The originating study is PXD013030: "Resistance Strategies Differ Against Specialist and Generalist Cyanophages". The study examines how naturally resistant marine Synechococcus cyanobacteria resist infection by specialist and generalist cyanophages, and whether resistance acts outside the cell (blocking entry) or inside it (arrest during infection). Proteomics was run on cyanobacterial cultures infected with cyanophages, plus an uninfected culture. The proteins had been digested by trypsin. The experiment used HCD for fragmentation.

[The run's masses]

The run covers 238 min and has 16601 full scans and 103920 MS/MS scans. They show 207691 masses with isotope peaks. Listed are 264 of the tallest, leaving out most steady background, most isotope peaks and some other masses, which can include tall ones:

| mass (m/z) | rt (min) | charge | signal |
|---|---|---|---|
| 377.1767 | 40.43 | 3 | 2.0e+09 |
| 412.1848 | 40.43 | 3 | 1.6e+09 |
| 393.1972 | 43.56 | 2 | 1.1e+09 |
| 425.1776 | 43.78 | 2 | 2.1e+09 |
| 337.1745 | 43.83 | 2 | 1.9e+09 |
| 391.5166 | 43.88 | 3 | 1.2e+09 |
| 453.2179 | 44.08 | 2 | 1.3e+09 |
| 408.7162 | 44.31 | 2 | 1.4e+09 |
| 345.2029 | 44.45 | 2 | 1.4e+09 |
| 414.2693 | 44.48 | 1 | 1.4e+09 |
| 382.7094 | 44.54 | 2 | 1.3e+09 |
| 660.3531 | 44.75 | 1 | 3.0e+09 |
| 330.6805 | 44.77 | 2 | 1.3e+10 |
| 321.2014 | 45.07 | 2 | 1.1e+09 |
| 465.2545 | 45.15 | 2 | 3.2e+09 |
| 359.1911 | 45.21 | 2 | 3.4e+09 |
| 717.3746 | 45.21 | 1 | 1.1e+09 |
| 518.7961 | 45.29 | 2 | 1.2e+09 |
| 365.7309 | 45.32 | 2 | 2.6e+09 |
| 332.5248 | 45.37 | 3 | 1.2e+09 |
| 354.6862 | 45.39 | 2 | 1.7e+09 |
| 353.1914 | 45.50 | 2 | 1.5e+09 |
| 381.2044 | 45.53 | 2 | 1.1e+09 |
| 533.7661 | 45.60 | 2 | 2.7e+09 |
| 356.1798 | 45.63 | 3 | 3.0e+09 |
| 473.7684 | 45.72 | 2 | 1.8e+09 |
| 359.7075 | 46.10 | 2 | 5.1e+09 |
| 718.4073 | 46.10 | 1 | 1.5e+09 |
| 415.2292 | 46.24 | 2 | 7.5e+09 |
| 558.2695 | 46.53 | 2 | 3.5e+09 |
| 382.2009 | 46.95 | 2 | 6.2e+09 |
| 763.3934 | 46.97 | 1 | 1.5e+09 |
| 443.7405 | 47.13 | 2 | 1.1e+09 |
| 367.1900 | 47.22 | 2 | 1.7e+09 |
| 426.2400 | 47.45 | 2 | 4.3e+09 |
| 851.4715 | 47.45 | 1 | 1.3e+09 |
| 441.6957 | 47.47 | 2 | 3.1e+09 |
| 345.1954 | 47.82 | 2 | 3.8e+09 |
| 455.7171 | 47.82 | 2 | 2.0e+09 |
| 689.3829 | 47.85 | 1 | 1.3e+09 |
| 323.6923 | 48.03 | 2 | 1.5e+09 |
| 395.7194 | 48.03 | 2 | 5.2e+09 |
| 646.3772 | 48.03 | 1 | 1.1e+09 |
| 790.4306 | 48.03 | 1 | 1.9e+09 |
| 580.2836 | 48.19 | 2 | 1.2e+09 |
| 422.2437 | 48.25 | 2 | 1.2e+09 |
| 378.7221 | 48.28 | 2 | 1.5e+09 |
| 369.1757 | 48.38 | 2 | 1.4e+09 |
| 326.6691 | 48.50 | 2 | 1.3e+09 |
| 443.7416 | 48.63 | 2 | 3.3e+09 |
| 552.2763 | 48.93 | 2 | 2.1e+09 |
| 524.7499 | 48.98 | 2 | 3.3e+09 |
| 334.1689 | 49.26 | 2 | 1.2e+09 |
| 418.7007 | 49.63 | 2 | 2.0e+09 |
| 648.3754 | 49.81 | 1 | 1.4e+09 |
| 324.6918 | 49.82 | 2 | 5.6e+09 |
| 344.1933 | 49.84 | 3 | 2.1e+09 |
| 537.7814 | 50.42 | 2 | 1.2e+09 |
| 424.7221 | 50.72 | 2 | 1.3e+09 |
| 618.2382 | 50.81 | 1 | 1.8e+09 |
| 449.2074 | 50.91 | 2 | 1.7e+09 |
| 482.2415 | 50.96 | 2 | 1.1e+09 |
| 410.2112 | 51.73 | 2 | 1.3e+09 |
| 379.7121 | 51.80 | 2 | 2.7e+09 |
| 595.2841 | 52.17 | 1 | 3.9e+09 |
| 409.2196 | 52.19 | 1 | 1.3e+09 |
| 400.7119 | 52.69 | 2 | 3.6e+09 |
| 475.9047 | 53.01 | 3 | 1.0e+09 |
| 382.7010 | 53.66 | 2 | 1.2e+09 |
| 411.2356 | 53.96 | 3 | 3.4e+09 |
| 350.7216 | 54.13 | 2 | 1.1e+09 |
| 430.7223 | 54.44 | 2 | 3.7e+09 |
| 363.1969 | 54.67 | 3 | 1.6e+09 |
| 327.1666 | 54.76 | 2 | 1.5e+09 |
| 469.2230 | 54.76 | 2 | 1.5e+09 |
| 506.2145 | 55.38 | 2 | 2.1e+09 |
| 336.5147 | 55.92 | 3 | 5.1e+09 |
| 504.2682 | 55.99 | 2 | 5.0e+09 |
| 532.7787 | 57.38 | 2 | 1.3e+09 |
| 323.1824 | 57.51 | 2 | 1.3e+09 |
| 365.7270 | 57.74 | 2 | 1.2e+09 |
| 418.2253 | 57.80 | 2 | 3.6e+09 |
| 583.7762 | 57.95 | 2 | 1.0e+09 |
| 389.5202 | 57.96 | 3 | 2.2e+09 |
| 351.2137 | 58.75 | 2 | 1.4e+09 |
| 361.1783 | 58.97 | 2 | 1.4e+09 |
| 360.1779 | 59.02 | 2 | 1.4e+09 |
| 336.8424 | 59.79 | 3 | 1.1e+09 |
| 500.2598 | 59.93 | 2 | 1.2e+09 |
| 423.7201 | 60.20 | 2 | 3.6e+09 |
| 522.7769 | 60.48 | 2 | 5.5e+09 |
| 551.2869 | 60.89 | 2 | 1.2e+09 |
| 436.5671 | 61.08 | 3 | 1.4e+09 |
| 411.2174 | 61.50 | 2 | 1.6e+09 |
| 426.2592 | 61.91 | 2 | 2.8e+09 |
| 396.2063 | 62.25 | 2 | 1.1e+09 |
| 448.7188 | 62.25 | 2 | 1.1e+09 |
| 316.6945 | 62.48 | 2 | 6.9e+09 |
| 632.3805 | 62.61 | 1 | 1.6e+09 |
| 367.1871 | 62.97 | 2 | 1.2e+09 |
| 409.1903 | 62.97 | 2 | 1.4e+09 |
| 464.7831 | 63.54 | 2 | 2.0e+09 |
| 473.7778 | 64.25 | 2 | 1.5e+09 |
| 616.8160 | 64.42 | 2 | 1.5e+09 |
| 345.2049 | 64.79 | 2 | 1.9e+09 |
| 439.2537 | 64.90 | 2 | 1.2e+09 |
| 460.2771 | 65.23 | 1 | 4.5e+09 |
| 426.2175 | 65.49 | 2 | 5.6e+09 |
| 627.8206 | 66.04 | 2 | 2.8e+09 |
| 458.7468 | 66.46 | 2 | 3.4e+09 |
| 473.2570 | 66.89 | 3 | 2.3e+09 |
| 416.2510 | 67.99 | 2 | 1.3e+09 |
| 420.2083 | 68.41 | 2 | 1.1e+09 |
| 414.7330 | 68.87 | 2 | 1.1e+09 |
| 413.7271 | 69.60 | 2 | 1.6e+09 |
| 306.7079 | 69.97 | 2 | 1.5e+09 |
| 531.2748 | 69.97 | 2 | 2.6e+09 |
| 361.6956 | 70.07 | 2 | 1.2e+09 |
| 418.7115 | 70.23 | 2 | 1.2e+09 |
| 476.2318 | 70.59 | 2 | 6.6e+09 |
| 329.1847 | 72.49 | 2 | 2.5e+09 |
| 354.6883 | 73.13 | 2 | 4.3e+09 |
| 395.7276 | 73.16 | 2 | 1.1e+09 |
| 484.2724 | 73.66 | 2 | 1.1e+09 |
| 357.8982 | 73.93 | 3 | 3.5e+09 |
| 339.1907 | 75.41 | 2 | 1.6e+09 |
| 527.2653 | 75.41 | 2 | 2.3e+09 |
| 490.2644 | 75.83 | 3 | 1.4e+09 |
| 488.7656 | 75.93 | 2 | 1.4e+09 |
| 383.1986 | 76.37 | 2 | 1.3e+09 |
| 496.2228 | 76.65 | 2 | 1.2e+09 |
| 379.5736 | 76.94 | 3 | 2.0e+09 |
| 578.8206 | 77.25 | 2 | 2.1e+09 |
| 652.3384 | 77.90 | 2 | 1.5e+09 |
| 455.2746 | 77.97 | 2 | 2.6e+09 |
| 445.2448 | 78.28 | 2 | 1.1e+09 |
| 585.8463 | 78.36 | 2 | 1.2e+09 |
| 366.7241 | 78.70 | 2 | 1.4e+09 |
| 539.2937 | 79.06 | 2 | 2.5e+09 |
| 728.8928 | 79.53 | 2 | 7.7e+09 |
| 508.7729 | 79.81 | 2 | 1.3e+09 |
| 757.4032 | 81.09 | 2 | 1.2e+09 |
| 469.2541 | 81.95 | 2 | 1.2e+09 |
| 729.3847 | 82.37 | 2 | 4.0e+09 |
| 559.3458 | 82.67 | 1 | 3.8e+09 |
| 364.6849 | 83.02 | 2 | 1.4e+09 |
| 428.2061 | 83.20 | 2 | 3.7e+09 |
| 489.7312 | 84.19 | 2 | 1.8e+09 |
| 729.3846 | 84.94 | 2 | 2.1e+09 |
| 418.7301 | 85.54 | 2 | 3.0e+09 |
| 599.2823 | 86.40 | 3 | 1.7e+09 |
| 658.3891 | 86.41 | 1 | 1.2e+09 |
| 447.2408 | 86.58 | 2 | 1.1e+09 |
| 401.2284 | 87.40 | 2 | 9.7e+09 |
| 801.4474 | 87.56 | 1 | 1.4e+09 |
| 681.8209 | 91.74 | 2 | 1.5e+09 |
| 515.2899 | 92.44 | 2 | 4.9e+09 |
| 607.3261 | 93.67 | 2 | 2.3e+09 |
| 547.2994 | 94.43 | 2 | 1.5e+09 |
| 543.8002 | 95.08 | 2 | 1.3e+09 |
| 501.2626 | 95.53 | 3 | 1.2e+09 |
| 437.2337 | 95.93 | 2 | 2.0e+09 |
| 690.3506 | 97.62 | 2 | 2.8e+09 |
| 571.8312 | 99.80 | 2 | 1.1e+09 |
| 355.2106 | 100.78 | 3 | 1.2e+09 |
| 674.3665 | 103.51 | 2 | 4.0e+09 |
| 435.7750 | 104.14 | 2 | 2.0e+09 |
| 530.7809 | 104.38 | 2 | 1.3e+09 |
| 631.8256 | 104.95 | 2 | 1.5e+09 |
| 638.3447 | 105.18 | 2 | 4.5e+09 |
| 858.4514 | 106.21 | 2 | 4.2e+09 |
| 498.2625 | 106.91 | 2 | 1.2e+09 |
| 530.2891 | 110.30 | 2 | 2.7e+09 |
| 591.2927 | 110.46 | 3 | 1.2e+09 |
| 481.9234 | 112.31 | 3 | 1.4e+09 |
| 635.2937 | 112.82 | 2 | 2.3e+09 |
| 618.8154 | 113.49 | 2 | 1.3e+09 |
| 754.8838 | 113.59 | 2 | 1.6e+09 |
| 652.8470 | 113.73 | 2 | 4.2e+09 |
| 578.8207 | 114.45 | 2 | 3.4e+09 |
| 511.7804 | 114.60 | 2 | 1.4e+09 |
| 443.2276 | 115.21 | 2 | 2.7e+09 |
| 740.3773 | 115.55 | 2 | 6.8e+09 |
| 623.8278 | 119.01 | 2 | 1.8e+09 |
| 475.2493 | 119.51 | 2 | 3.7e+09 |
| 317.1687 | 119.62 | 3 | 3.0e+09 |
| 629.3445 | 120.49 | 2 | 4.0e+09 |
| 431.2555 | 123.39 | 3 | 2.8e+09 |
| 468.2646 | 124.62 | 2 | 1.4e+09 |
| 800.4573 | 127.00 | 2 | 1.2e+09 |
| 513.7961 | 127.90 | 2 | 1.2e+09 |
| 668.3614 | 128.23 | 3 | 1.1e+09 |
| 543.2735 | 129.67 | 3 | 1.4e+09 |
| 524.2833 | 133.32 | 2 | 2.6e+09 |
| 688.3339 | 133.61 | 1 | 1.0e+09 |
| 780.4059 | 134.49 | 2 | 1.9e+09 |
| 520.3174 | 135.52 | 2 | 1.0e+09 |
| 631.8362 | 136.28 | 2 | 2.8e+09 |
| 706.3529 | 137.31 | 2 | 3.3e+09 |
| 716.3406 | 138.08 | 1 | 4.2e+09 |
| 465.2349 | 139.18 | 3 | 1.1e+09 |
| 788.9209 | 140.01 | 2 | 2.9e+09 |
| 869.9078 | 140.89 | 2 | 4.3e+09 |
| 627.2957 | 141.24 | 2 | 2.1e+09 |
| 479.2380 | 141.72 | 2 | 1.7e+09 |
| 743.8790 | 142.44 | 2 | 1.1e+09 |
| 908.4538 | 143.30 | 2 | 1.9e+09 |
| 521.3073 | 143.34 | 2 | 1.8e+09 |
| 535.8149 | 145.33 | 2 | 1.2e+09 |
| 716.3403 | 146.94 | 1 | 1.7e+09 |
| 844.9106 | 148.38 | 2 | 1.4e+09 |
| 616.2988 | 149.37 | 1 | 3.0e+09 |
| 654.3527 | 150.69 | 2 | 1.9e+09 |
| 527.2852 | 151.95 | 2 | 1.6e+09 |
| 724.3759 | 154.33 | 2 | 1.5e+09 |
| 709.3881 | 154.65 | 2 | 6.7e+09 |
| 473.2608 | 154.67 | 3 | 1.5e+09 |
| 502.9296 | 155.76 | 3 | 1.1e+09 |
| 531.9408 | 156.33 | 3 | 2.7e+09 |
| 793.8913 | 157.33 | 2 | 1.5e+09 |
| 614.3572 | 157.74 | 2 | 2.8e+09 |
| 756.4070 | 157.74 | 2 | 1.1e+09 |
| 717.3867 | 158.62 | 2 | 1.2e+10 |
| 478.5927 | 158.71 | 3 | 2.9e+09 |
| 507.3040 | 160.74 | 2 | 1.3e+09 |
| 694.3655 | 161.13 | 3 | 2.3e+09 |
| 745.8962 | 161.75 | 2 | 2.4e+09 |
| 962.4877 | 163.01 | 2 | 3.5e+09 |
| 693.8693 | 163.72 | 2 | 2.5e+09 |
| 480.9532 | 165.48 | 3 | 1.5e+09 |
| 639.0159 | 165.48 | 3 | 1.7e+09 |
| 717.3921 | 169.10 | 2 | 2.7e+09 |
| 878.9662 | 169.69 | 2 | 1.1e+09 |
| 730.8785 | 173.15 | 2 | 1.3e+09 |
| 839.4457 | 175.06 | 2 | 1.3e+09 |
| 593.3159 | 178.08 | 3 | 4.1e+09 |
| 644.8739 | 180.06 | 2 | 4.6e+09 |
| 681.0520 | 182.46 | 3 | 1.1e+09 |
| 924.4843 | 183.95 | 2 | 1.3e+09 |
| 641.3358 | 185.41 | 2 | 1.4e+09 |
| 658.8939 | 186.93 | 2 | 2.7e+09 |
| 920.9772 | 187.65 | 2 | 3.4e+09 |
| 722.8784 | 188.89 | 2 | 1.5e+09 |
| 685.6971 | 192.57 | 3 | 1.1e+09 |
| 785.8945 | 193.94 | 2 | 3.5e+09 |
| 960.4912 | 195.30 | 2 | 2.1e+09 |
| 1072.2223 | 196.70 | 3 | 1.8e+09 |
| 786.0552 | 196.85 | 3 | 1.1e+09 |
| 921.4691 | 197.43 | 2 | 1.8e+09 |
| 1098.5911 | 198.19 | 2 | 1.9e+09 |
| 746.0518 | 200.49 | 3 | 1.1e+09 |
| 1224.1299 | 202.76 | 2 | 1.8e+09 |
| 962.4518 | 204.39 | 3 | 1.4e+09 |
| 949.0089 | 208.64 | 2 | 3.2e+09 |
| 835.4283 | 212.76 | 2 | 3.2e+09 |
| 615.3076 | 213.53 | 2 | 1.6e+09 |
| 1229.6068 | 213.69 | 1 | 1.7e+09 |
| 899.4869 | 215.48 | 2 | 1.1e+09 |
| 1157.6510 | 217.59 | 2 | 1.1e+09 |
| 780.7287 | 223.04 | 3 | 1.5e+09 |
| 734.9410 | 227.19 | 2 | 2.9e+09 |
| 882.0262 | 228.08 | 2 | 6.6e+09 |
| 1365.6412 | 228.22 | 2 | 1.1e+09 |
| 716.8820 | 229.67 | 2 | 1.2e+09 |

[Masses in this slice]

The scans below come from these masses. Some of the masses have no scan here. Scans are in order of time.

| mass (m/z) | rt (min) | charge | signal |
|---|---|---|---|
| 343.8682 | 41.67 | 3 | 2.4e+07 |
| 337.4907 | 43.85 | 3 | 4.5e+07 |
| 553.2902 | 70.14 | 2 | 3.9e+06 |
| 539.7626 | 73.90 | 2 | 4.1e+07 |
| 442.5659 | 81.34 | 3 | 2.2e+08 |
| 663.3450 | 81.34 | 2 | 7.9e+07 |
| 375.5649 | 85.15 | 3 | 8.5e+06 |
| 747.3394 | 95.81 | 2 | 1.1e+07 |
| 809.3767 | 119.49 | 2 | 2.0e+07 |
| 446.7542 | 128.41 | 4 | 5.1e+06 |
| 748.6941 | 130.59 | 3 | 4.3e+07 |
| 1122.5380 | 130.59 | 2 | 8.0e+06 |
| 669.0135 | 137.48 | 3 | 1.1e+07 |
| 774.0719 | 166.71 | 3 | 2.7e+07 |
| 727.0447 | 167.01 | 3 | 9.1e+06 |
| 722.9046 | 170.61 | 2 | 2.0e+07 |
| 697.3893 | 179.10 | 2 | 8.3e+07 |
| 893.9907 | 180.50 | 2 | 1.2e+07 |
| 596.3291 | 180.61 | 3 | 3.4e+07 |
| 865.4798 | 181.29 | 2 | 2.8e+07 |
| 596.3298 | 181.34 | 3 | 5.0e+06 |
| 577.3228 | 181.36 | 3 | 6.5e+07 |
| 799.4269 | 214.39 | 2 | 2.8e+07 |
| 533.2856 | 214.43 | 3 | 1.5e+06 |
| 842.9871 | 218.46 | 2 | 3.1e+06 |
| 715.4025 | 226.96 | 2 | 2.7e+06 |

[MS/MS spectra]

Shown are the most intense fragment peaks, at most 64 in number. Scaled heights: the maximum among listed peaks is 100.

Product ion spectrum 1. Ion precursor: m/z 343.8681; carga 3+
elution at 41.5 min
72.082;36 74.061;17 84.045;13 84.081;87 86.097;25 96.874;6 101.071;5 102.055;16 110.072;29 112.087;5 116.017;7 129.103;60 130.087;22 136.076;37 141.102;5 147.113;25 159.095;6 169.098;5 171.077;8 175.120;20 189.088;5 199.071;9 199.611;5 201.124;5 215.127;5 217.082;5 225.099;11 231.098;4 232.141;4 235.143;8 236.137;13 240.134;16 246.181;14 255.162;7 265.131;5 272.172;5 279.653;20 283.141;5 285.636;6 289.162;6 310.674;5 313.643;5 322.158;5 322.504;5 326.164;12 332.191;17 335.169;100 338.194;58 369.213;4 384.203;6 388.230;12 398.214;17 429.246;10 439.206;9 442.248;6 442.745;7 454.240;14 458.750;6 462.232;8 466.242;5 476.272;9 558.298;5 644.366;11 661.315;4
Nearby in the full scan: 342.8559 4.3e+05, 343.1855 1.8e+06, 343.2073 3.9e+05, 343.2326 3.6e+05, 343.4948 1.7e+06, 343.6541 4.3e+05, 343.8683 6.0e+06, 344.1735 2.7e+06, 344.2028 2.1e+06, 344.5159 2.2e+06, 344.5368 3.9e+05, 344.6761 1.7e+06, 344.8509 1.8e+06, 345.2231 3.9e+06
Annotated peaks:
147.113	y1 +K
74.061	y1²⁺
246.181	y2 +V
476.272	y4 +TE
644.366	y6 +PA
442.248	b8²⁺
129.103	y1-H2O
130.087	y1-NH3
442.745	y8-NH3²⁺
240.134	b2-H2O
369.213	b3-NH3
384.203	b7-NH3²⁺
338.194	p-NH3³⁺
72.082	immonium V
84.045	immonium E-H2O
84.081	immonium K-NH3
102.055	immonium E
Candidate: KEKPATEVK [0.90]

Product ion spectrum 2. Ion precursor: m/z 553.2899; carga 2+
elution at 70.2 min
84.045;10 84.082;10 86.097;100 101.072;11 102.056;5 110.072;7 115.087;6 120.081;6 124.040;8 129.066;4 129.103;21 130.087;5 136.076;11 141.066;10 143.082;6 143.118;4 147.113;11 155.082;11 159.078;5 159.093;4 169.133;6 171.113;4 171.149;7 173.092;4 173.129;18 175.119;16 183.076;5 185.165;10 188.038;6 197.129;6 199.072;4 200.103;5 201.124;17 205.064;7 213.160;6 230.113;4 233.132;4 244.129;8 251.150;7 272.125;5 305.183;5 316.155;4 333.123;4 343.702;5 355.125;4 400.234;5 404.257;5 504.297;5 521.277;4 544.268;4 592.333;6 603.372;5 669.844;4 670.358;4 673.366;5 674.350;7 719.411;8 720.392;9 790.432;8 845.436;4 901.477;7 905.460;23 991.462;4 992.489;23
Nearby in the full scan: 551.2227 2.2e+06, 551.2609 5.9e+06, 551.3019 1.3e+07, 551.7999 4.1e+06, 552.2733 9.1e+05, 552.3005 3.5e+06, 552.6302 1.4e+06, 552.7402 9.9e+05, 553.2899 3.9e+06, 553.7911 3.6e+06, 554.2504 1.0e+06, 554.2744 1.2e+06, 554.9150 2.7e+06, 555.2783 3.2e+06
Annotated peaks:
147.113	y1 +K
305.183	y3 +AS
790.432	y8
905.460	y9 +N(deam)
992.489	y10 +S
201.124	b2 +IS
316.155	b3 +N(deam)
129.103	y1-H2O
130.087	y1-NH3
173.129	a2
84.045	immonium E-H2O
84.082	immonium K-NH3
86.097	immonium L/I
102.056	immonium E
Candidate: ISN(deam)ASEVVASK [0.99]

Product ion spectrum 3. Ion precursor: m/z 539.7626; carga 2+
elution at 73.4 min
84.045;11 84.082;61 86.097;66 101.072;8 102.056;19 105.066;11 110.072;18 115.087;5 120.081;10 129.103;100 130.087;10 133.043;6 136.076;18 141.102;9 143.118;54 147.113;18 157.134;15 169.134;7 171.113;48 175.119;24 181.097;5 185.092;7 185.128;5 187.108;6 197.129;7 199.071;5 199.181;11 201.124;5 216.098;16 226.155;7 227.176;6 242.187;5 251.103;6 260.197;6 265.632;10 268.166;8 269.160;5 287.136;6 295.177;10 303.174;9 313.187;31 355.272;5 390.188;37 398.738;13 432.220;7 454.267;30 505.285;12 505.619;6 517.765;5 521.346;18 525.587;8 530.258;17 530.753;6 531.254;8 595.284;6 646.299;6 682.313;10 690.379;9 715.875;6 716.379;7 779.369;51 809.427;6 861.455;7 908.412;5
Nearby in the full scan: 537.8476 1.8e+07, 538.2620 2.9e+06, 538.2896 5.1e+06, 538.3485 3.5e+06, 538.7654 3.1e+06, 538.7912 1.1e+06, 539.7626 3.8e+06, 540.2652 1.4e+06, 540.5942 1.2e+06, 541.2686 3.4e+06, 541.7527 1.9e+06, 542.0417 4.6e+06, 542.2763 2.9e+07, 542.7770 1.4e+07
Annotated peaks:
175.119	y1 +R
303.174	y2 +Q
432.220	y3 +E
595.284	y4 +Y
682.313	y5 +S
779.369	y6 +P
390.188	y6²⁺
908.412	y7 +E
171.113	b2 +GL
143.118	a2
530.753	p-H2O²⁺
531.254	p-NH3²⁺
84.045	immonium E-H2O
86.097	immonium L/I
101.072	immonium Q
102.056	immonium E
136.076	immonium Y
Candidate: GLEPSYEQR [0.99]

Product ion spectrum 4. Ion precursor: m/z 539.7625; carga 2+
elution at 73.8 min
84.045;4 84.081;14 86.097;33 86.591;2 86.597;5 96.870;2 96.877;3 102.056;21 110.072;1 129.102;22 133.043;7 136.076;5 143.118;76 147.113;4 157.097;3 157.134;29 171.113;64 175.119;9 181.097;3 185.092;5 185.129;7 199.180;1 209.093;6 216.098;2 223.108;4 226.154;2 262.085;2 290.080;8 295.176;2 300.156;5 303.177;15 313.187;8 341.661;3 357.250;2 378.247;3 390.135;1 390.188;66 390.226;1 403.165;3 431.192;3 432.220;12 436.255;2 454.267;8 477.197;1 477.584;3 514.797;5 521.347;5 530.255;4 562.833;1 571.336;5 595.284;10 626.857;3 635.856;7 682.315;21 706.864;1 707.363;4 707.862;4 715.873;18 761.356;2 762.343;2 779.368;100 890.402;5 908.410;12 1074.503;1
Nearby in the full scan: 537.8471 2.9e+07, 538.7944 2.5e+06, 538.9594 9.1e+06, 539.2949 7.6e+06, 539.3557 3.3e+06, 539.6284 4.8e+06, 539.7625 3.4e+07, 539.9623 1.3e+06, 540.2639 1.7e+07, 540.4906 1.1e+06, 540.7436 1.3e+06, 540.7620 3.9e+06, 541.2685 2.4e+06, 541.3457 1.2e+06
The same precursor as scan 3 and at about the same time. Recurring here: that scan's y1, y2, y3, y4, y5, y6, y6²⁺ and y7.
Annotated peaks:
175.119	y1 +R
303.177	y2 +Q
432.220	y3 +E
595.284	y4 +Y
682.315	y5 +S
341.661	y5²⁺
779.368	y6 +P
390.188	y6²⁺
908.410	y7 +E
171.113	b2 +GL
300.156	b3 +E
761.356	y6-H2O
762.343	y6-NH3
890.402	y7-H2O
143.118	a2
157.097	int(PS-CO)
185.092	int(PS)
477.197	int(EPSY)
84.045	immonium E-H2O
86.097	immonium L/I
102.056	immonium E
136.076	immonium Y
Candidate: GLEPSYEQR [0.99]

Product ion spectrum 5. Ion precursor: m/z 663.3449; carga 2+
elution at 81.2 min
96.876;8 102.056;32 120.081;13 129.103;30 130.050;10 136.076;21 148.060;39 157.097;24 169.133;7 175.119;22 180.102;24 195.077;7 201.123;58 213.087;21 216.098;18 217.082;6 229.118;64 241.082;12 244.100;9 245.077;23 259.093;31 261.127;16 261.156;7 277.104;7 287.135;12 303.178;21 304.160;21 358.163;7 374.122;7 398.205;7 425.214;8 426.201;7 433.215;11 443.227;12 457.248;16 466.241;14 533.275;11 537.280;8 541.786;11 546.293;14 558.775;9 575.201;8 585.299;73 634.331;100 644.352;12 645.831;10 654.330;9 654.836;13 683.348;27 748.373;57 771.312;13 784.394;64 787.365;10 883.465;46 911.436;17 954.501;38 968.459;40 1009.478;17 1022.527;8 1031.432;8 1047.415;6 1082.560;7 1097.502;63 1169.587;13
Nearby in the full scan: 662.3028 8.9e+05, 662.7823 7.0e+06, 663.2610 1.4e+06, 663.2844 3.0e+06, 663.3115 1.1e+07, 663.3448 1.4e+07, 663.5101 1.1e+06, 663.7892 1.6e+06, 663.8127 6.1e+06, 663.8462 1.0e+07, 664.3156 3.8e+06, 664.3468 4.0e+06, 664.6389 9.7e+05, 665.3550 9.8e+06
Annotated peaks:
175.119	y1 +R
304.160	y2 +E
546.293	y4 +IE
683.348	y5 +H
784.394	y6 +T
883.465	y7 +V
954.501	y8 +A
1082.560	y9 +Q
541.786	y9²⁺
1169.587	y10 +S
585.299	y10²⁺
157.097	b2 +GV
443.227	b5 +SQA
1022.527	b10
287.135	y2-NH3
533.275	y9-NH3²⁺
425.214	b5-H2O
426.201	b5-NH3
129.103	a2
654.836	p-NH3²⁺
102.056	immonium E
Candidate: GVSQAVTHIEER [0.99]

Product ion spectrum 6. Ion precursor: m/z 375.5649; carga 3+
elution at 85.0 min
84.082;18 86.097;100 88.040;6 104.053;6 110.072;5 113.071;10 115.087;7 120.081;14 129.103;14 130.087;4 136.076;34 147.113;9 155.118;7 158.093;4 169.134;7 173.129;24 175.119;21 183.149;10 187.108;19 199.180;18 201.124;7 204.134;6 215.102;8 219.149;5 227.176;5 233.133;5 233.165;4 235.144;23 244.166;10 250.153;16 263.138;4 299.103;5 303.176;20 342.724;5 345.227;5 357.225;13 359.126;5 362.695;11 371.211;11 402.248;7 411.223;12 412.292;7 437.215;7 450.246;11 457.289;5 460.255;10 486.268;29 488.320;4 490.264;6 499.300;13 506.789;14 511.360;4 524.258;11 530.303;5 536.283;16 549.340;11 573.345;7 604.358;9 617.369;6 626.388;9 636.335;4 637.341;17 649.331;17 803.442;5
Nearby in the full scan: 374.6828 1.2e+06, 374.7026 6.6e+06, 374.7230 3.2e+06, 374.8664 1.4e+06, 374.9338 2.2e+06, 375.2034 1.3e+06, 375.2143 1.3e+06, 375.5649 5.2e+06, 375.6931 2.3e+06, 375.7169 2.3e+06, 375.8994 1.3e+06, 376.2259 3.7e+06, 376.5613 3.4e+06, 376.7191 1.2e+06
Annotated peaks:
175.119	y1 +R
303.176	y3 +GA
402.248	y4 +V
499.300	y5 +P
250.153	y5²⁺
412.292	b4
511.360	b5 +V
626.388	b6 +D
158.093	y1-NH3
411.223	int(VDPV)
84.082	immonium K-NH3
86.097	immonium L/I
88.040	immonium D
Candidate: KLVAVDPVGAR [0.99]

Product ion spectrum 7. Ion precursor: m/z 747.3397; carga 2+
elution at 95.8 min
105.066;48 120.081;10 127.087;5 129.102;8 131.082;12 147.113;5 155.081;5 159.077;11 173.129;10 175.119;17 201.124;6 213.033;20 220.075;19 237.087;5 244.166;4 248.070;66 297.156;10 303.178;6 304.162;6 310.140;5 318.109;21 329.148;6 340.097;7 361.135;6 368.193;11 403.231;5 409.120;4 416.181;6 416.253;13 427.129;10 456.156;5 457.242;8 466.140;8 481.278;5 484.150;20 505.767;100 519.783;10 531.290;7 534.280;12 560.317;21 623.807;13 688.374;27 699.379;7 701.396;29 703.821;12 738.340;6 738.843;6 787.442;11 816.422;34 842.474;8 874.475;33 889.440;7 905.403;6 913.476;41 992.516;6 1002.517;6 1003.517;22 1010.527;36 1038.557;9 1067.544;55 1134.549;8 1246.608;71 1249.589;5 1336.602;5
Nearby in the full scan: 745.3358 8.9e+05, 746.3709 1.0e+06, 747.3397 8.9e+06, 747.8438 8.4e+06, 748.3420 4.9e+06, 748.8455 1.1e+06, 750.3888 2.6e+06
Annotated peaks: no assignments
Candidate: unidentified

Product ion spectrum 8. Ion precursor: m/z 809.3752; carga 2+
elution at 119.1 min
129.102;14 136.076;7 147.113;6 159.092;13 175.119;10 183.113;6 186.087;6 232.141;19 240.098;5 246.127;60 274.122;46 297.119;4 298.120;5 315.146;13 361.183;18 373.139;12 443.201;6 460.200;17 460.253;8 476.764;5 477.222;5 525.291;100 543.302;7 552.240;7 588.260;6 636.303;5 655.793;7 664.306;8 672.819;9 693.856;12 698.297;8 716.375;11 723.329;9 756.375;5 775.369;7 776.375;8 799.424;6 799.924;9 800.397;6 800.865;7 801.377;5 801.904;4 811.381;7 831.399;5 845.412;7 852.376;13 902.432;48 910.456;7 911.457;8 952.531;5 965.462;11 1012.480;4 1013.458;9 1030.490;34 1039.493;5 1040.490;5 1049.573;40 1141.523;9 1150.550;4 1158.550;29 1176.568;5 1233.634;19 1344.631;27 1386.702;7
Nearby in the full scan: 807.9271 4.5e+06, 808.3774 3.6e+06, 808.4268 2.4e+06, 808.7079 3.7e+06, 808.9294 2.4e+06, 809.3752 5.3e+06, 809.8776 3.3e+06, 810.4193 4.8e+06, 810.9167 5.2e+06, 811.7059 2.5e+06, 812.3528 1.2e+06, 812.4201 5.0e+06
Annotated peaks:
175.119	y1 +R
232.141	y2 +G
361.183	y3 +E
460.253	y4 +V
716.375	y6 +QQ
845.412	y7 +E
902.432	y8 +G
1030.490	y9 +Q
1158.550	y10 +Q
1344.631	y11 +W
672.819	y11²⁺
274.122	b2 +C(cam)I
460.200	b3 +W
588.260	b4 +Q
1012.480	y9-H2O
1013.458	y9-NH3
1141.523	y10-NH3
664.306	y11-NH3²⁺
246.127	a2
800.865	p-NH3²⁺
186.087	int(QG)
315.146	int(WQ)
443.201	int(WQQ)
159.092	immonium W
Candidate: C(cam)IWQQGEQQVEGR [0.99]

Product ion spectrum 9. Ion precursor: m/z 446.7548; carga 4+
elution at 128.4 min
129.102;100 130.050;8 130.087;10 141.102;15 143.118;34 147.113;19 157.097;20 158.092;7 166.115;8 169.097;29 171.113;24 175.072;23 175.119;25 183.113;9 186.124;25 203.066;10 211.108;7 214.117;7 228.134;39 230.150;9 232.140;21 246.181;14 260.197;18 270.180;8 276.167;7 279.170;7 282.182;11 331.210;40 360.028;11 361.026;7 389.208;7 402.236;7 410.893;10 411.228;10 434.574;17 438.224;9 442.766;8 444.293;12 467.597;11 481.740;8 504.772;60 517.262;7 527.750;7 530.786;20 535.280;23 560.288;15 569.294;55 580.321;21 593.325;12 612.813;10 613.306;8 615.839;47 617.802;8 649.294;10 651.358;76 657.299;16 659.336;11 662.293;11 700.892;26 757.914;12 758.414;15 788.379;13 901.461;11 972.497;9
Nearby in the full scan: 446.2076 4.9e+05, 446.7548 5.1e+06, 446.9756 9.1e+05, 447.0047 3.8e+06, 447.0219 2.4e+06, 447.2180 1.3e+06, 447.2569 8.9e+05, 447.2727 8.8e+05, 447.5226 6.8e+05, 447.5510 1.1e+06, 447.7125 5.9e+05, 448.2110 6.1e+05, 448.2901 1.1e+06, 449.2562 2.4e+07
Annotated peaks:
175.119	y1 +R
166.115	y2²⁺ +R
438.224	y8²⁺
530.786	y9²⁺ +K(cam)
580.321	y10²⁺ +V
615.839	y11²⁺ +A
410.893	y11³⁺
651.358	y12²⁺ +A
434.574	y12³⁺
700.892	y13²⁺ +V
467.597	y13³⁺
757.914	y14²⁺ +N
157.097	b2 +GV
270.180	b3 +L
158.092	y1-NH3
129.102	a2
411.228	y11³⁺+i
758.414	y14²⁺+i
Candidate: GVLNVAAVK(cam)APGFGDRR [0.55]; alternatively GVLNVAAVKAPGFGD(cam)RR [0.15]; alternatively something unlisted [0.30]

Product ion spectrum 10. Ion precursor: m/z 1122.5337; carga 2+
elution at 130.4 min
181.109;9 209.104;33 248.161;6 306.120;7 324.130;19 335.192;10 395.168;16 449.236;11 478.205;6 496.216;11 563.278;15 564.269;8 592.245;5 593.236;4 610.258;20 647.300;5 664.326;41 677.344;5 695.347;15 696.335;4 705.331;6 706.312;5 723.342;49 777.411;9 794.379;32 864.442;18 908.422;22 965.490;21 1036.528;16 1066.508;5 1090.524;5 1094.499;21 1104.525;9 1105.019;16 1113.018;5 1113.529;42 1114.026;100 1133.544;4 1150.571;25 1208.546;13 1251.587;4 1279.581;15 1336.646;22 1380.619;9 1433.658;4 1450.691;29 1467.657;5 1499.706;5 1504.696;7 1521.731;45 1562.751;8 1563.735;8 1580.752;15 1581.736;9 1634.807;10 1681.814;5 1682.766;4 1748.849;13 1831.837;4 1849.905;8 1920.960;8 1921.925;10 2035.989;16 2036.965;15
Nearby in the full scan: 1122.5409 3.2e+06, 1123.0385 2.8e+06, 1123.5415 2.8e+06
Annotated peaks:
248.161	y2 +TK
335.192	y3 +S
449.236	y4 +N
563.278	y5 +N
664.326	y6 +T
777.411	y7 +I
864.442	y8 +S
965.490	y9 +T
1036.528	y10 +A
1150.571	y11 +N
1336.646	y12 +W
1450.691	y13 +N
1521.731	y14 +A
1634.807	y15 +I
1748.849	y16 +N
1849.905	y17 +T
209.104	b2 +HA
324.130	b3 +D
395.168	b4 +A
496.216	b5 +T
610.258	b6 +N
723.342	b7 +I
794.379	b8 +A
908.422	b9 +N
1094.499	b10 +W
1208.546	b11 +N
1279.581	b12 +A
1380.619	b13 +T
1467.657	b14 +S
1580.752	b15 +I
647.300	y6-NH3
1133.544	y11-NH3
1433.658	y13-NH3
1504.696	y14-NH3
306.120	b3-H2O
478.205	b5-H2O
592.245	b6-H2O
593.236	b6-NH3
705.331	b7-H2O
706.312	b7-NH3
181.109	a2
695.347	a7
1066.508	a10
1251.587	a12
1113.529	p-H2O²⁺
1114.026	p-NH3²⁺
Candidate: HADATNIANWNATSITNNSTK [0.99]

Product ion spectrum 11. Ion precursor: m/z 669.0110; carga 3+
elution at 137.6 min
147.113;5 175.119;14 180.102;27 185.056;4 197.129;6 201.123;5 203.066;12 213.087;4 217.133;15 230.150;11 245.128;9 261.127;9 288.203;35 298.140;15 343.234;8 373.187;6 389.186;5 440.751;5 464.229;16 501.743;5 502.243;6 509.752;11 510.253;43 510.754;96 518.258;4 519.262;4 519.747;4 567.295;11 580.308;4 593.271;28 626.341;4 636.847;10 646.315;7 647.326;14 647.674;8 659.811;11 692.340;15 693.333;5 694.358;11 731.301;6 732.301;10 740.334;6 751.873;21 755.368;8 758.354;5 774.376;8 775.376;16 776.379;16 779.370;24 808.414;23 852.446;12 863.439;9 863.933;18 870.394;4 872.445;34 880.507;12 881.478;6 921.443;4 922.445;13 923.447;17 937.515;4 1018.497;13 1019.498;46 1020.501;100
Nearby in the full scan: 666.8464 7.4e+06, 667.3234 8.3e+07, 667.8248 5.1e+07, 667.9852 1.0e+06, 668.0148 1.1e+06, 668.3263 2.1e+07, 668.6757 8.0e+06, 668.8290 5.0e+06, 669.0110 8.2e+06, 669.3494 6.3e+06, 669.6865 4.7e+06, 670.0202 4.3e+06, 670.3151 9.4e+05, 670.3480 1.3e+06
Annotated peaks:
175.119	y1 +R
580.308	y10²⁺
636.847	y11²⁺ +L
694.358	y12²⁺ +D
751.873	y13²⁺ +D
808.414	y14²⁺ +L
872.445	y15²⁺ +Q
261.127	b2 +LM(ox)
389.186	b3 +Q
880.507	y8-H2O
863.439	y15-H2O²⁺
863.933	y15-NH3²⁺
197.129	b2-CH4SO
Candidate: LM(ox)QLDDLC(cam)TATLGRPQR picked at isotope +1 [0.90]

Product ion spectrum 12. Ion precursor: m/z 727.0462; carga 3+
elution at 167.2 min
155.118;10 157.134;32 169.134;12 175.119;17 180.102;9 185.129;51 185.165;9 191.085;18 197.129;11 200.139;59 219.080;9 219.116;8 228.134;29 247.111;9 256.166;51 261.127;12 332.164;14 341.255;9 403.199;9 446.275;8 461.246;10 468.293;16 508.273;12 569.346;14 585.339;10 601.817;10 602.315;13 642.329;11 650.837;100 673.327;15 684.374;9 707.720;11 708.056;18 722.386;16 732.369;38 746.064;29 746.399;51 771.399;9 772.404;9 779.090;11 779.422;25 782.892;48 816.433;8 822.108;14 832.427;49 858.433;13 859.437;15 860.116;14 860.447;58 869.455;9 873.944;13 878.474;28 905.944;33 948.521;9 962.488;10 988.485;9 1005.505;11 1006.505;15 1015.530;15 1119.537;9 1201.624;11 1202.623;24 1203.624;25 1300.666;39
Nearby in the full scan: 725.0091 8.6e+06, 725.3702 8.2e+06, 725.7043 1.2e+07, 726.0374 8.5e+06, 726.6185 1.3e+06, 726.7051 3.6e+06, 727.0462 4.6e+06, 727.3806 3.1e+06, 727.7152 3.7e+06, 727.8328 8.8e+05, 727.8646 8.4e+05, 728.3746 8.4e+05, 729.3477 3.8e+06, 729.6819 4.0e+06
Annotated peaks:
175.119	y1 +R
446.275	y4 +TGI
722.386	y6 +FE
878.474	y8 +GV
1015.530	y9 +H
508.273	y9²⁺
1203.624	y11 +ST
602.315	y11²⁺
1300.666	y12 +P
650.837	y12²⁺
732.369	y13²⁺ +Y
782.892	y14²⁺ +T
832.427	y15²⁺ +V
905.944	y16²⁺ +M(ox)
962.488	y17²⁺ +L
185.129	b2 +LA
256.166	b3 +A
873.944	y16-CH4SO²⁺
642.329	b12-H2O²⁺
858.433	b16-H2O²⁺
157.134	a2
219.116	int(M(ox)V-CO)
247.111	int(M(ox)V)
261.127	int(LM(ox))
332.164	int(ALM(ox))
403.199	int(AALM(ox))
461.246	int(LM(ox)VT)
Candidate: LAALM(ox)VTYPSTHGVFETGIR [0.99]

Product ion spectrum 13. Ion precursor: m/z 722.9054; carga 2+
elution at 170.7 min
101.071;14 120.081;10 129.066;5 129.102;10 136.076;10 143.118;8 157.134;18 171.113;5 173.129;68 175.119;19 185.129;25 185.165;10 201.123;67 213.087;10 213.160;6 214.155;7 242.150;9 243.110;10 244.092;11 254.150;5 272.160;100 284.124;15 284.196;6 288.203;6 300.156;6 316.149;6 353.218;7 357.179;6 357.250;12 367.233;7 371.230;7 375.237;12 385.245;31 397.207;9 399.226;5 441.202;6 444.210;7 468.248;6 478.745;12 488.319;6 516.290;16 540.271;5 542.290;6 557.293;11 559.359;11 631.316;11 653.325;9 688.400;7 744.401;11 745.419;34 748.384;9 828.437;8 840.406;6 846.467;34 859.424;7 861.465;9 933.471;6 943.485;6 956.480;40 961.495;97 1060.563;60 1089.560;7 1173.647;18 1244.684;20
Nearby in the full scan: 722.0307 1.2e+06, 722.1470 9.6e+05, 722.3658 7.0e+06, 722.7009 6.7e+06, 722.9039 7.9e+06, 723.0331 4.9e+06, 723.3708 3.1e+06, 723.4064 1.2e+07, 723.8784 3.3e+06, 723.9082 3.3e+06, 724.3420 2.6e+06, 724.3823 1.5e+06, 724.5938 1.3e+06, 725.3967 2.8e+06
Annotated peaks:
175.119	y1 +R
288.203	y2 +L
375.237	y3 +S
488.319	y4 +L
559.359	y5 +A
688.400	y6 +E
745.419	y7 +G
846.467	y8 +T
961.495	y9 +D
1060.563	y10 +V
1173.647	y11 +L
1244.684	y12 +A
201.123	b2 +SI
272.160	b3 +A
385.245	b4 +L
943.485	y9-H2O
254.150	b3-H2O
367.233	b4-H2O
173.129	a2
357.250	a4
157.134	int(IA-CO)
185.129	int(IA)
185.165	int(LV-CO)
213.160	int(LV)
284.196	int(ALV)
399.226	int(ALVD)
Candidate: SIALVDTGEALSLR [0.99]
Another precursor seems to contribute: SLDQLPADLAGQPDLDAAAQR, charge 3, m/z 722.37; its peaks: b3 316.149, b4 444.210, y5 516.290, b5 557.293, y6 631.316, y7 744.401, b8 840.406, y8 859.424, y9 956.480

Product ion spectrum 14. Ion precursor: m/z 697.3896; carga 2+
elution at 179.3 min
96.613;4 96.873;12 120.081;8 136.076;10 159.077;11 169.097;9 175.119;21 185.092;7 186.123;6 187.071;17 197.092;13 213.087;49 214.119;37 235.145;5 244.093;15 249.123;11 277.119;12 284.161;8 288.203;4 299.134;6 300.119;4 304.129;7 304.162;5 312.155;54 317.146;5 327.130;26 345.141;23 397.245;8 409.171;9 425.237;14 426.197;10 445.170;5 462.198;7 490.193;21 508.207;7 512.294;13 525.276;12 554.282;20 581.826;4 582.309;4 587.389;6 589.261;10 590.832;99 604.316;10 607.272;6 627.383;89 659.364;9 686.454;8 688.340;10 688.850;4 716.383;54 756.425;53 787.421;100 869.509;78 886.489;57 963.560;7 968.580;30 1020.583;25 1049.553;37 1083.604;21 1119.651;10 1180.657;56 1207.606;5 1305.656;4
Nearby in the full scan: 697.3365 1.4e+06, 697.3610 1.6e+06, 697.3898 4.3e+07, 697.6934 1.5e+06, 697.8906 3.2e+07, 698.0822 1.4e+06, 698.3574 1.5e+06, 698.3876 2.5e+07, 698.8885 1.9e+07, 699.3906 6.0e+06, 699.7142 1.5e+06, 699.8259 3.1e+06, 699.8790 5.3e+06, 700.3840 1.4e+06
Annotated peaks:
175.119	y1 +R
304.162	y2 +E
627.383	y5 +PLL
756.425	y6 +E
869.509	y7 +L
968.580	y8 +V
1083.604	y9 +D
1180.657	y10 +P
590.832	y10²⁺
214.119	b2 +VN
426.197	b4 +PD
581.826	y10-H2O²⁺
197.092	b2-NH3
409.171	b4-NH3
186.123	a2
185.092	int(PD-CO)
213.087	int(PD)
312.155	int(PDV)
327.130	int(NPD)
425.237	int(PDVL)
554.282	int(PDVLE)
Candidate: VNPDVLEPLLER [0.99]
Another precursor seems to contribute: EFVGGGYVTVLVR, charge 2, m/z 698.39; its peaks: b2 277.119, y5 587.389, y6 686.454, y9 963.560, y10 1020.583, y11 1119.651

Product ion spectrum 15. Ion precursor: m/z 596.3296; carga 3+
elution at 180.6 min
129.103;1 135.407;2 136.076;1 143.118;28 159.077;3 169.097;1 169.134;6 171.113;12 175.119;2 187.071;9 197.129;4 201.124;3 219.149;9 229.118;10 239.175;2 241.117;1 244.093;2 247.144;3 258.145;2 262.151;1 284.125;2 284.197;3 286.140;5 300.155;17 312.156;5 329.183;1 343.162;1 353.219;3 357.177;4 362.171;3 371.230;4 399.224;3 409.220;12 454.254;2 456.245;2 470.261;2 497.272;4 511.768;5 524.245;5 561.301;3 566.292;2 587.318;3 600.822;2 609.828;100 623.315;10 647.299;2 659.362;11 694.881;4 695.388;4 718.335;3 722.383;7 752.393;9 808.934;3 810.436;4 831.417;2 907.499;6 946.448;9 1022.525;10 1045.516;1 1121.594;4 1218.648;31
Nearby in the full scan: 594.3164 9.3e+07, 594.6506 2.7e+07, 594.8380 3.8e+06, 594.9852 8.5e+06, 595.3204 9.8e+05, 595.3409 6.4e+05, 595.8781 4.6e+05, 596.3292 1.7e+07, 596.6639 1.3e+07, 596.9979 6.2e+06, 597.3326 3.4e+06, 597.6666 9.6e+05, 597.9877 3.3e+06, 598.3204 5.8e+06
Annotated peaks:
175.119	y1 +R
262.151	y2 +S
409.220	y3 +F
524.245	y4 +D
623.315	y5 +V
722.383	y6 +V
907.499	y7 +K(cam)
454.254	y7²⁺
1022.525	y8 +D
511.768	y8²⁺
1121.594	y9 +V
561.301	y9²⁺
1218.648	y10 +P
609.828	y10²⁺
659.362	y11²⁺ +V
694.881	y12²⁺ +A
752.393	y13²⁺ +D
808.934	y14²⁺ +I
171.113	b2 +GL
284.197	b3 +I
399.224	b4 +D
470.261	b5 +A
600.822	y10-H2O²⁺
143.118	a2
371.230	a4
159.077	int(DA-CO)
169.134	int(VP-CO)
187.071	int(DA)
197.129	int(VP)
201.124	int(ID-CO)
229.118	int(ID)
286.140	int(DAV)
300.155	int(IDA)
312.156	int(PVD)
362.171	int(VDF)
497.272	int(PVDK(cam))
695.388	y12²⁺+i
Candidate: GLIDAVPVDK(cam)VVDFSR [0.90]

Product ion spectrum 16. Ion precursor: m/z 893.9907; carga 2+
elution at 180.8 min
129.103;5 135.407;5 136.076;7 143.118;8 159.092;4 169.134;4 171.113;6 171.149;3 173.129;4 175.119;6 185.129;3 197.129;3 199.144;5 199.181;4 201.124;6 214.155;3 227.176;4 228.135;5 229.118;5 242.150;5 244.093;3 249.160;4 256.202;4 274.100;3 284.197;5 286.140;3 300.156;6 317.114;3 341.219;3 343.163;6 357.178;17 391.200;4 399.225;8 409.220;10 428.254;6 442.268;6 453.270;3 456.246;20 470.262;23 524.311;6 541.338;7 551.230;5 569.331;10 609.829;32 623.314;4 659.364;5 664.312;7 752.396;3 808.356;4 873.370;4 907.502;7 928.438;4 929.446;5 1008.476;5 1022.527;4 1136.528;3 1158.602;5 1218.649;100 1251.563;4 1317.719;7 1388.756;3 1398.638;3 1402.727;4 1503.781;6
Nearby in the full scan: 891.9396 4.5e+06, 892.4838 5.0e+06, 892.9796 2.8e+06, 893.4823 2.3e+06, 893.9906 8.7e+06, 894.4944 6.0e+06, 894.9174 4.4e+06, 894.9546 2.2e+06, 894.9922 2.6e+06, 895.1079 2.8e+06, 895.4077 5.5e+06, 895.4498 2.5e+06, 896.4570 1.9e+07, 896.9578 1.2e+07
Same neutral mass as scan 15, at another charge and at about the same time. The peaks in common include scan 15's y3, y5, y7, y8, y10, y10²⁺, y11²⁺ and y13²⁺.
Annotated peaks:
175.119	y1 +R
409.220	y3 +FS
623.314	y5 +VD
907.502	y7 +K(cam)V
1022.527	y8 +D
1218.649	y10 +PV
609.829	y10²⁺
1317.719	y11 +V
659.364	y11²⁺
1388.756	y12 +A
1503.781	y13 +D
752.396	y13²⁺
171.113	b2 +GL
284.197	b3 +I
399.225	b4 +D
470.262	b5 +A
569.331	b6 +V
143.118	a2
256.202	a3
442.268	a5
541.338	a6
169.134	int(VP-CO)
171.149	int(VV-CO)
197.129	int(VP)
199.144	int(VV)
199.181	int(LI-CO)
201.124	int(ID-CO)
227.176	int(LI)
229.118	int(ID)
286.140	int(DAV)
300.156	int(IDA)
Candidate: GLIDAVPVDK(cam)VVDFSR [0.70]; alternatively something unlisted [0.30]

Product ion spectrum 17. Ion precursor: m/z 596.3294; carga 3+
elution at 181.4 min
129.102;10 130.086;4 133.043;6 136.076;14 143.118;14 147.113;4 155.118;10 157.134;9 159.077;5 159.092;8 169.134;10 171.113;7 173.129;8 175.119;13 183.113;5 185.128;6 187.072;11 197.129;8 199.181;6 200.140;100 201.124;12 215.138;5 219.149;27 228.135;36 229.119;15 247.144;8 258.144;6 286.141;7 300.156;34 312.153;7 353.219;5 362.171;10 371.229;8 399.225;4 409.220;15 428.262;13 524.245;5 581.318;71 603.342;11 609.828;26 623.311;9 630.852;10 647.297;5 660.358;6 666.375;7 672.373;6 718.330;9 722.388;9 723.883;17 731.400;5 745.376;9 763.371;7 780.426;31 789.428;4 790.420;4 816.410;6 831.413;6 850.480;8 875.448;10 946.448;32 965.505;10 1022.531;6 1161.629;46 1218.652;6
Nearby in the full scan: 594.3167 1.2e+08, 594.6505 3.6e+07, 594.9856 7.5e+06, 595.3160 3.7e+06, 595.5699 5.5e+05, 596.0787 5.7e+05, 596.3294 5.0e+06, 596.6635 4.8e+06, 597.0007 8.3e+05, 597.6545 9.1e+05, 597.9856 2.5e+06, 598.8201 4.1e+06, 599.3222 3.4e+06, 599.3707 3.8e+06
The same precursor as scan 15. A modification may sit on another residue here, which would move the fragments between the two sites. Shared peaks include scan 15's y1, y3, y4, y5 and y6.
Annotated peaks:
175.119	y1 +R
409.220	y3 +FS
524.245	y4 +D
623.311	y5 +V
722.388	y6 +V
850.480	y7 +K
965.505	y8 +D
1161.629	y10 +PV
581.318	y10²⁺
630.852	y11²⁺ +V
666.375	y12²⁺ +A
723.883	y13²⁺ +D
780.426	y14²⁺ +I
228.135	b2 +(cam)-GL
200.140	a2
143.118	int(AV-CO)
159.077	int(DA-CO)
169.134	int(VP-CO)
171.113	int(AV)
187.072	int(DA)
197.129	int(VP)
201.124	int(ID-CO)
229.119	int(ID)
286.141	int(DAV)
300.156	int(IDA)
312.153	int(PVD)
362.171	int(VDF)
399.225	int(IDAV)
Candidate: (cam)-GLIDAVPVDKVVDFSR [0.65]; alternatively something unlisted [0.35]

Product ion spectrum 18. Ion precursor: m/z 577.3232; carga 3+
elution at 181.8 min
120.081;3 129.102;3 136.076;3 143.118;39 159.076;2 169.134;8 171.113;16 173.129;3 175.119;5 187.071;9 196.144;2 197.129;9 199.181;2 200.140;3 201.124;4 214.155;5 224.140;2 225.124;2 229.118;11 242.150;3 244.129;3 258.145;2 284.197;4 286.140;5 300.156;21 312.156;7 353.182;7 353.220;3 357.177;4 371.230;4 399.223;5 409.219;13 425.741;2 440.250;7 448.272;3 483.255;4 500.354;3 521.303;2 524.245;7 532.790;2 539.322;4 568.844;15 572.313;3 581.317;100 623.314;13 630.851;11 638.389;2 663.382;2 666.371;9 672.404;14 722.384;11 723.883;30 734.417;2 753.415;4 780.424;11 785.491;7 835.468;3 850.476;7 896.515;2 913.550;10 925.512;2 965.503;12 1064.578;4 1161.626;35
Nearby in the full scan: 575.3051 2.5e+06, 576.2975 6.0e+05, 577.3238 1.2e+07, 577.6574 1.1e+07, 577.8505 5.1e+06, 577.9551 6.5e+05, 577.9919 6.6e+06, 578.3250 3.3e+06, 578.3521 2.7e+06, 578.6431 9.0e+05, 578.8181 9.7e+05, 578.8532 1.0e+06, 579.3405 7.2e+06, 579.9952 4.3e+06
Compared with scan 15, the neutral mass is about 57.02 Da lighter. Shared peaks include scan 15's b2, b3, b4, y1, y3, y4, y5 and y6. Moved by the same mass, divided by the ion's charge: scan 15's y7 to 850.476, y7²⁺ to 425.741, y8 to 965.503, y8²⁺ to 483.255, y9 to 1064.578.
Annotated peaks:
175.119	y1 +R
409.219	y3 +FS
524.245	y4 +D
623.314	y5 +V
722.384	y6 +V
850.476	y7 +K
425.741	y7²⁺
965.503	y8 +D
483.255	y8²⁺
1064.578	y9 +V
532.790	y9²⁺
1161.626	y10 +P
581.317	y10²⁺
630.851	y11²⁺ +V
723.883	y13²⁺ +DA
780.424	y14²⁺ +I
171.113	b2 +GL
284.197	b3 +I
399.223	b4 +D
353.182	y6-NH3²⁺
572.313	y10-H2O²⁺
143.118	a2
371.230	a4
159.076	int(DA-CO)
169.134	int(VP-CO)
187.071	int(DA)
197.129	int(VP)
201.124	int(ID-CO)
229.118	int(ID)
244.129	int(DK)
286.140	int(DAV)
300.156	int(IDA)
312.156	int(PVD)
440.250	int(PVDK)
539.322	int(PVDKV)
638.389	int(PVDKVV)
120.081	immonium F
Candidate: GLIDAVPVDKVVDFSR [0.99]

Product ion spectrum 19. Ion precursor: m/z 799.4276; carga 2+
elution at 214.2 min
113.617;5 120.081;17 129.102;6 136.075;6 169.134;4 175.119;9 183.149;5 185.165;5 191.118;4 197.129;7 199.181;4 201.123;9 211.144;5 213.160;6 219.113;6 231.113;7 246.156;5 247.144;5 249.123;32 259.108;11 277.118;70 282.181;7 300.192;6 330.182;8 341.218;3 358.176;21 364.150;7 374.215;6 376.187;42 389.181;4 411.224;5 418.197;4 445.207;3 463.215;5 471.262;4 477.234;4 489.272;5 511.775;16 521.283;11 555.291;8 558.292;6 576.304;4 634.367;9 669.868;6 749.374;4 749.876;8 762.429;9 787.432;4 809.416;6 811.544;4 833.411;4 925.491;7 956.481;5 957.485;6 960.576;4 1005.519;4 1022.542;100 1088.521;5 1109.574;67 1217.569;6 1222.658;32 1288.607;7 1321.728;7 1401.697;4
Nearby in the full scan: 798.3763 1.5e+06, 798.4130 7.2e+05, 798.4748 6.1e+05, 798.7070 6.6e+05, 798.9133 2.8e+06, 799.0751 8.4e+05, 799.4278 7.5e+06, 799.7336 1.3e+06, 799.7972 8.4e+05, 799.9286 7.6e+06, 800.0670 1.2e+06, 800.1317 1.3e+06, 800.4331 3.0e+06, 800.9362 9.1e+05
Annotated peaks:
175.119	y1 +R
246.156	y2 +A
374.215	y3 +Q
521.283	y4 +F
634.367	y5 +L
762.429	y6 +Q
925.491	y7 +Y
1022.542	y8 +P
511.775	y8²⁺
1109.574	y9 +S
555.291	y9²⁺
1222.658	y10 +L
1321.728	y11 +V
277.118	b2 +EF
376.187	b3 +V
489.272	b4 +L
576.304	b5 +S
1005.519	y8-NH3
259.108	b2-H2O
358.176	b3-H2O
471.262	b4-H2O
558.292	b5-H2O
249.123	a2
185.165	int(VL-CO)
201.123	int(LS)
213.160	int(VL)
247.144	int(FV)
282.181	int(VLS-H2O)
300.192	int(VLS)
389.181	int(PYQ)
120.081	immonium F
136.075	immonium Y
Candidate: EFVLSPYQLFQAR [0.99]

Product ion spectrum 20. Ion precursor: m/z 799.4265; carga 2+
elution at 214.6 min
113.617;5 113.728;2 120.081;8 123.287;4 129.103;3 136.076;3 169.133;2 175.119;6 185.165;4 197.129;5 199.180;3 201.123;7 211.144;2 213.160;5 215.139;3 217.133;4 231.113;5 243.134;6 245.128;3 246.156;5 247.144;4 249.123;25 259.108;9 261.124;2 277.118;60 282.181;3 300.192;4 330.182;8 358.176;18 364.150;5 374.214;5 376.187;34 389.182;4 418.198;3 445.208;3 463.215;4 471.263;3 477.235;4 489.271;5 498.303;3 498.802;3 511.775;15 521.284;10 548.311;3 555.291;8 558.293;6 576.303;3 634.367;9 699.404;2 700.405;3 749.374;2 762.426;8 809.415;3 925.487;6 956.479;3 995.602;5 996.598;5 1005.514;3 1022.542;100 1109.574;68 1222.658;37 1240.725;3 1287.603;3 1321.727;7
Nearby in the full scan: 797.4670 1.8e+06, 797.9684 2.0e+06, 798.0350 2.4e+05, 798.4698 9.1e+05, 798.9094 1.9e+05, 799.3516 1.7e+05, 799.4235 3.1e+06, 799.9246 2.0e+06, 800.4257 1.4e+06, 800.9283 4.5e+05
The same precursor as scan 19 and at about the same time. Recurring here: scan 19's y6, y7, y8, y8²⁺, y9, y9²⁺, y10 and y11.
Annotated peaks:
175.119	y1 +R
246.156	y2 +A
374.214	y3 +Q
521.284	y4 +F
634.367	y5 +L
762.426	y6 +Q
925.487	y7 +Y
1022.542	y8 +P
511.775	y8²⁺
1109.574	y9 +S
555.291	y9²⁺
1222.658	y10 +L
1321.727	y11 +V
277.118	b2 +EF
376.187	b3 +V
489.271	b4 +L
576.303	b5 +S
1005.514	y8-NH3
259.108	b2-H2O
358.176	b3-H2O
471.263	b4-H2O
558.293	b5-H2O
249.123	a2
548.311	a5
185.165	int(VL-CO)
201.123	int(LS)
213.160	int(VL)
247.144	int(FV)
261.124	int(PY)
282.181	int(VLS-H2O)
300.192	int(VLS)
389.182	int(PYQ)
120.081	immonium F
136.076	immonium Y
Candidate: EFVLSPYQLFQAR [0.99]

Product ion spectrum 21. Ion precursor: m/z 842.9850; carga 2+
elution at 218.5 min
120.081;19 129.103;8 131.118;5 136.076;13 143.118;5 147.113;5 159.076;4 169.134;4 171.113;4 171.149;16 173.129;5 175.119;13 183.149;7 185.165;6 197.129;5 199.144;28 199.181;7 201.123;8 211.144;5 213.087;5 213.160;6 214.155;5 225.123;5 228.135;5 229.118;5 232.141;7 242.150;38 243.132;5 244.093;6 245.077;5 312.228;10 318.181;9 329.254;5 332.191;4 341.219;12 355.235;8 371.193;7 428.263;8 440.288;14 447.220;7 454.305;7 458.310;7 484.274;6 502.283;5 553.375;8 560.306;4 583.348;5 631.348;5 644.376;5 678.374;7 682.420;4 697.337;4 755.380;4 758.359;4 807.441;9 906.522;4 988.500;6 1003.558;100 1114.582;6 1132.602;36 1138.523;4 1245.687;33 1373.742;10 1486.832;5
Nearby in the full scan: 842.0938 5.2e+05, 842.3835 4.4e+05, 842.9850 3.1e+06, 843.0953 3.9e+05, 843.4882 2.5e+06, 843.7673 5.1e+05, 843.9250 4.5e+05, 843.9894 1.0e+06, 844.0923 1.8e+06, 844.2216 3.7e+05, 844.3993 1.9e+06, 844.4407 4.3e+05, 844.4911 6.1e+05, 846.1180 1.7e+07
Annotated peaks:
175.119	y1 +R
232.141	y2 +G
458.310	y4 +LL
644.376	y6 +AD
807.441	y7 +Y
1003.558	y9 +PV
502.283	y9²⁺
1132.602	y10 +E
1245.687	y11 +L
1373.742	y12 +Q
1486.832	y13 +L
199.144	b2 +VV
312.228	b3 +L
440.288	b4 +Q
553.375	b5 +L
682.420	b6 +E
1114.582	y10-H2O
678.374	y12-H2O²⁺
171.149	a2
143.118	int(LG-CO)
169.134	int(PV-CO)
171.113	int(LG)
185.165	int(VL-CO)
197.129	int(PV)
201.123	int(DL-CO)
213.160	int(VL)
214.155	int(LQ-CO)
225.123	int(LE-H2O)
229.118	int(DL)
242.150	int(LQ)
243.132	int(LE)
341.219	int(VLQ)
355.235	int(LQL)
371.193	int(QLE)
454.305	int(VLQL)
484.274	int(LQLE)
136.076	immonium Y
Candidate: VVLQLEPVYADLLGR [0.99]

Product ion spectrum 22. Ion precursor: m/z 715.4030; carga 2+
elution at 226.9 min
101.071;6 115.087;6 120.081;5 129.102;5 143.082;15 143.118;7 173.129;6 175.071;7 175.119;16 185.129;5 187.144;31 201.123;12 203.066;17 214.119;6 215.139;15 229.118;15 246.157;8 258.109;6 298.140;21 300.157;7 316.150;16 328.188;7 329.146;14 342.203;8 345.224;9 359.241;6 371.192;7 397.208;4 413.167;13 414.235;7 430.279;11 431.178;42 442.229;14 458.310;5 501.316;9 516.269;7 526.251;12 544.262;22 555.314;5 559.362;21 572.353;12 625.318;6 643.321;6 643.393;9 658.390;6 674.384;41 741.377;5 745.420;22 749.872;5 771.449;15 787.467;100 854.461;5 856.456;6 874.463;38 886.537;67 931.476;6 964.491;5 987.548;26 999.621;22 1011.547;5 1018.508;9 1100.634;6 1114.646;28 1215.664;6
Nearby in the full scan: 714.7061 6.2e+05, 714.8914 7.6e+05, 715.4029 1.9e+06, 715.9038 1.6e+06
Annotated peaks:
175.119	y1 +R
246.157	y2 +A
345.224	y3 +V
458.310	y4 +I
559.362	y5 +T
674.384	y6 +D
787.467	y7 +I
886.537	y8 +V
999.621	y9 +L
1114.646	y10 +D
203.066	b2 +DS
316.150	b3 +L
431.178	b4 +D
544.262	b5 +L
298.140	b3-H2O
413.167	b4-H2O
526.251	b5-H2O
625.318	b6-H2O
175.071	a2
516.269	a5
173.129	int(SL-CO)
187.144	int(TI-CO)
201.123	int(SL)
215.139	int(TI)
229.118	int(LD)
328.188	int(DLV)
342.203	int(LDL)
Candidate: DSLDLVIDTIVAR [0.99]

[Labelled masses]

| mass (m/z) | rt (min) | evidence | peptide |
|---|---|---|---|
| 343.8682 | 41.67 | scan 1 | KEKPATEVK |
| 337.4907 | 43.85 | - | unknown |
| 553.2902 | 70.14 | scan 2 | ISN(deam)ASEVVASK |
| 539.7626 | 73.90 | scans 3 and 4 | GLEPSYEQR |
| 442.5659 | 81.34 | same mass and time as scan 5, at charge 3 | GVSQAVTHIEER |
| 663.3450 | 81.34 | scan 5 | GVSQAVTHIEER |
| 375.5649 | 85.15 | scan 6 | KLVAVDPVGAR |
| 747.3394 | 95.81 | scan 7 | unknown |
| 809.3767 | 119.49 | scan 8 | C(cam)IWQQGEQQVEGR |
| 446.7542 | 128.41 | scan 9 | GVLNVAAVK(cam)APGFGDRR (uncertain) |
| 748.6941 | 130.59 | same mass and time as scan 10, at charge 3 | HADATNIANWNATSITNNSTK |
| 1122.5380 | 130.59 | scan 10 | HADATNIANWNATSITNNSTK |
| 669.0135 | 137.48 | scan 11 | LM(ox)QLDDLC(cam)TATLGRPQR picked at isotope +1 |
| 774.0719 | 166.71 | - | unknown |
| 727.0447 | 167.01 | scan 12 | LAALM(ox)VTYPSTHGVFETGIR |
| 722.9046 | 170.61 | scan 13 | SIALVDTGEALSLR |
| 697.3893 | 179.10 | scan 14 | VNPDVLEPLLER |
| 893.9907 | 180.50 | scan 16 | GLIDAVPVDK(cam)VVDFSR (uncertain) |
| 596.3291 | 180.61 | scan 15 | GLIDAVPVDK(cam)VVDFSR |
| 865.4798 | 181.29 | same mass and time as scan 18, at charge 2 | GLIDAVPVDKVVDFSR |
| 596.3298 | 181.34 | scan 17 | (cam)-GLIDAVPVDKVVDFSR (uncertain) |
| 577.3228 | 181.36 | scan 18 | GLIDAVPVDKVVDFSR |
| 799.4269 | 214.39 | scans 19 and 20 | EFVLSPYQLFQAR |
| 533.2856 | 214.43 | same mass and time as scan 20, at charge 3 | EFVLSPYQLFQAR |
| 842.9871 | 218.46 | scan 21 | VVLQLEPVYADLLGR |
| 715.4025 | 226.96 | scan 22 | DSLDLVIDTIVAR |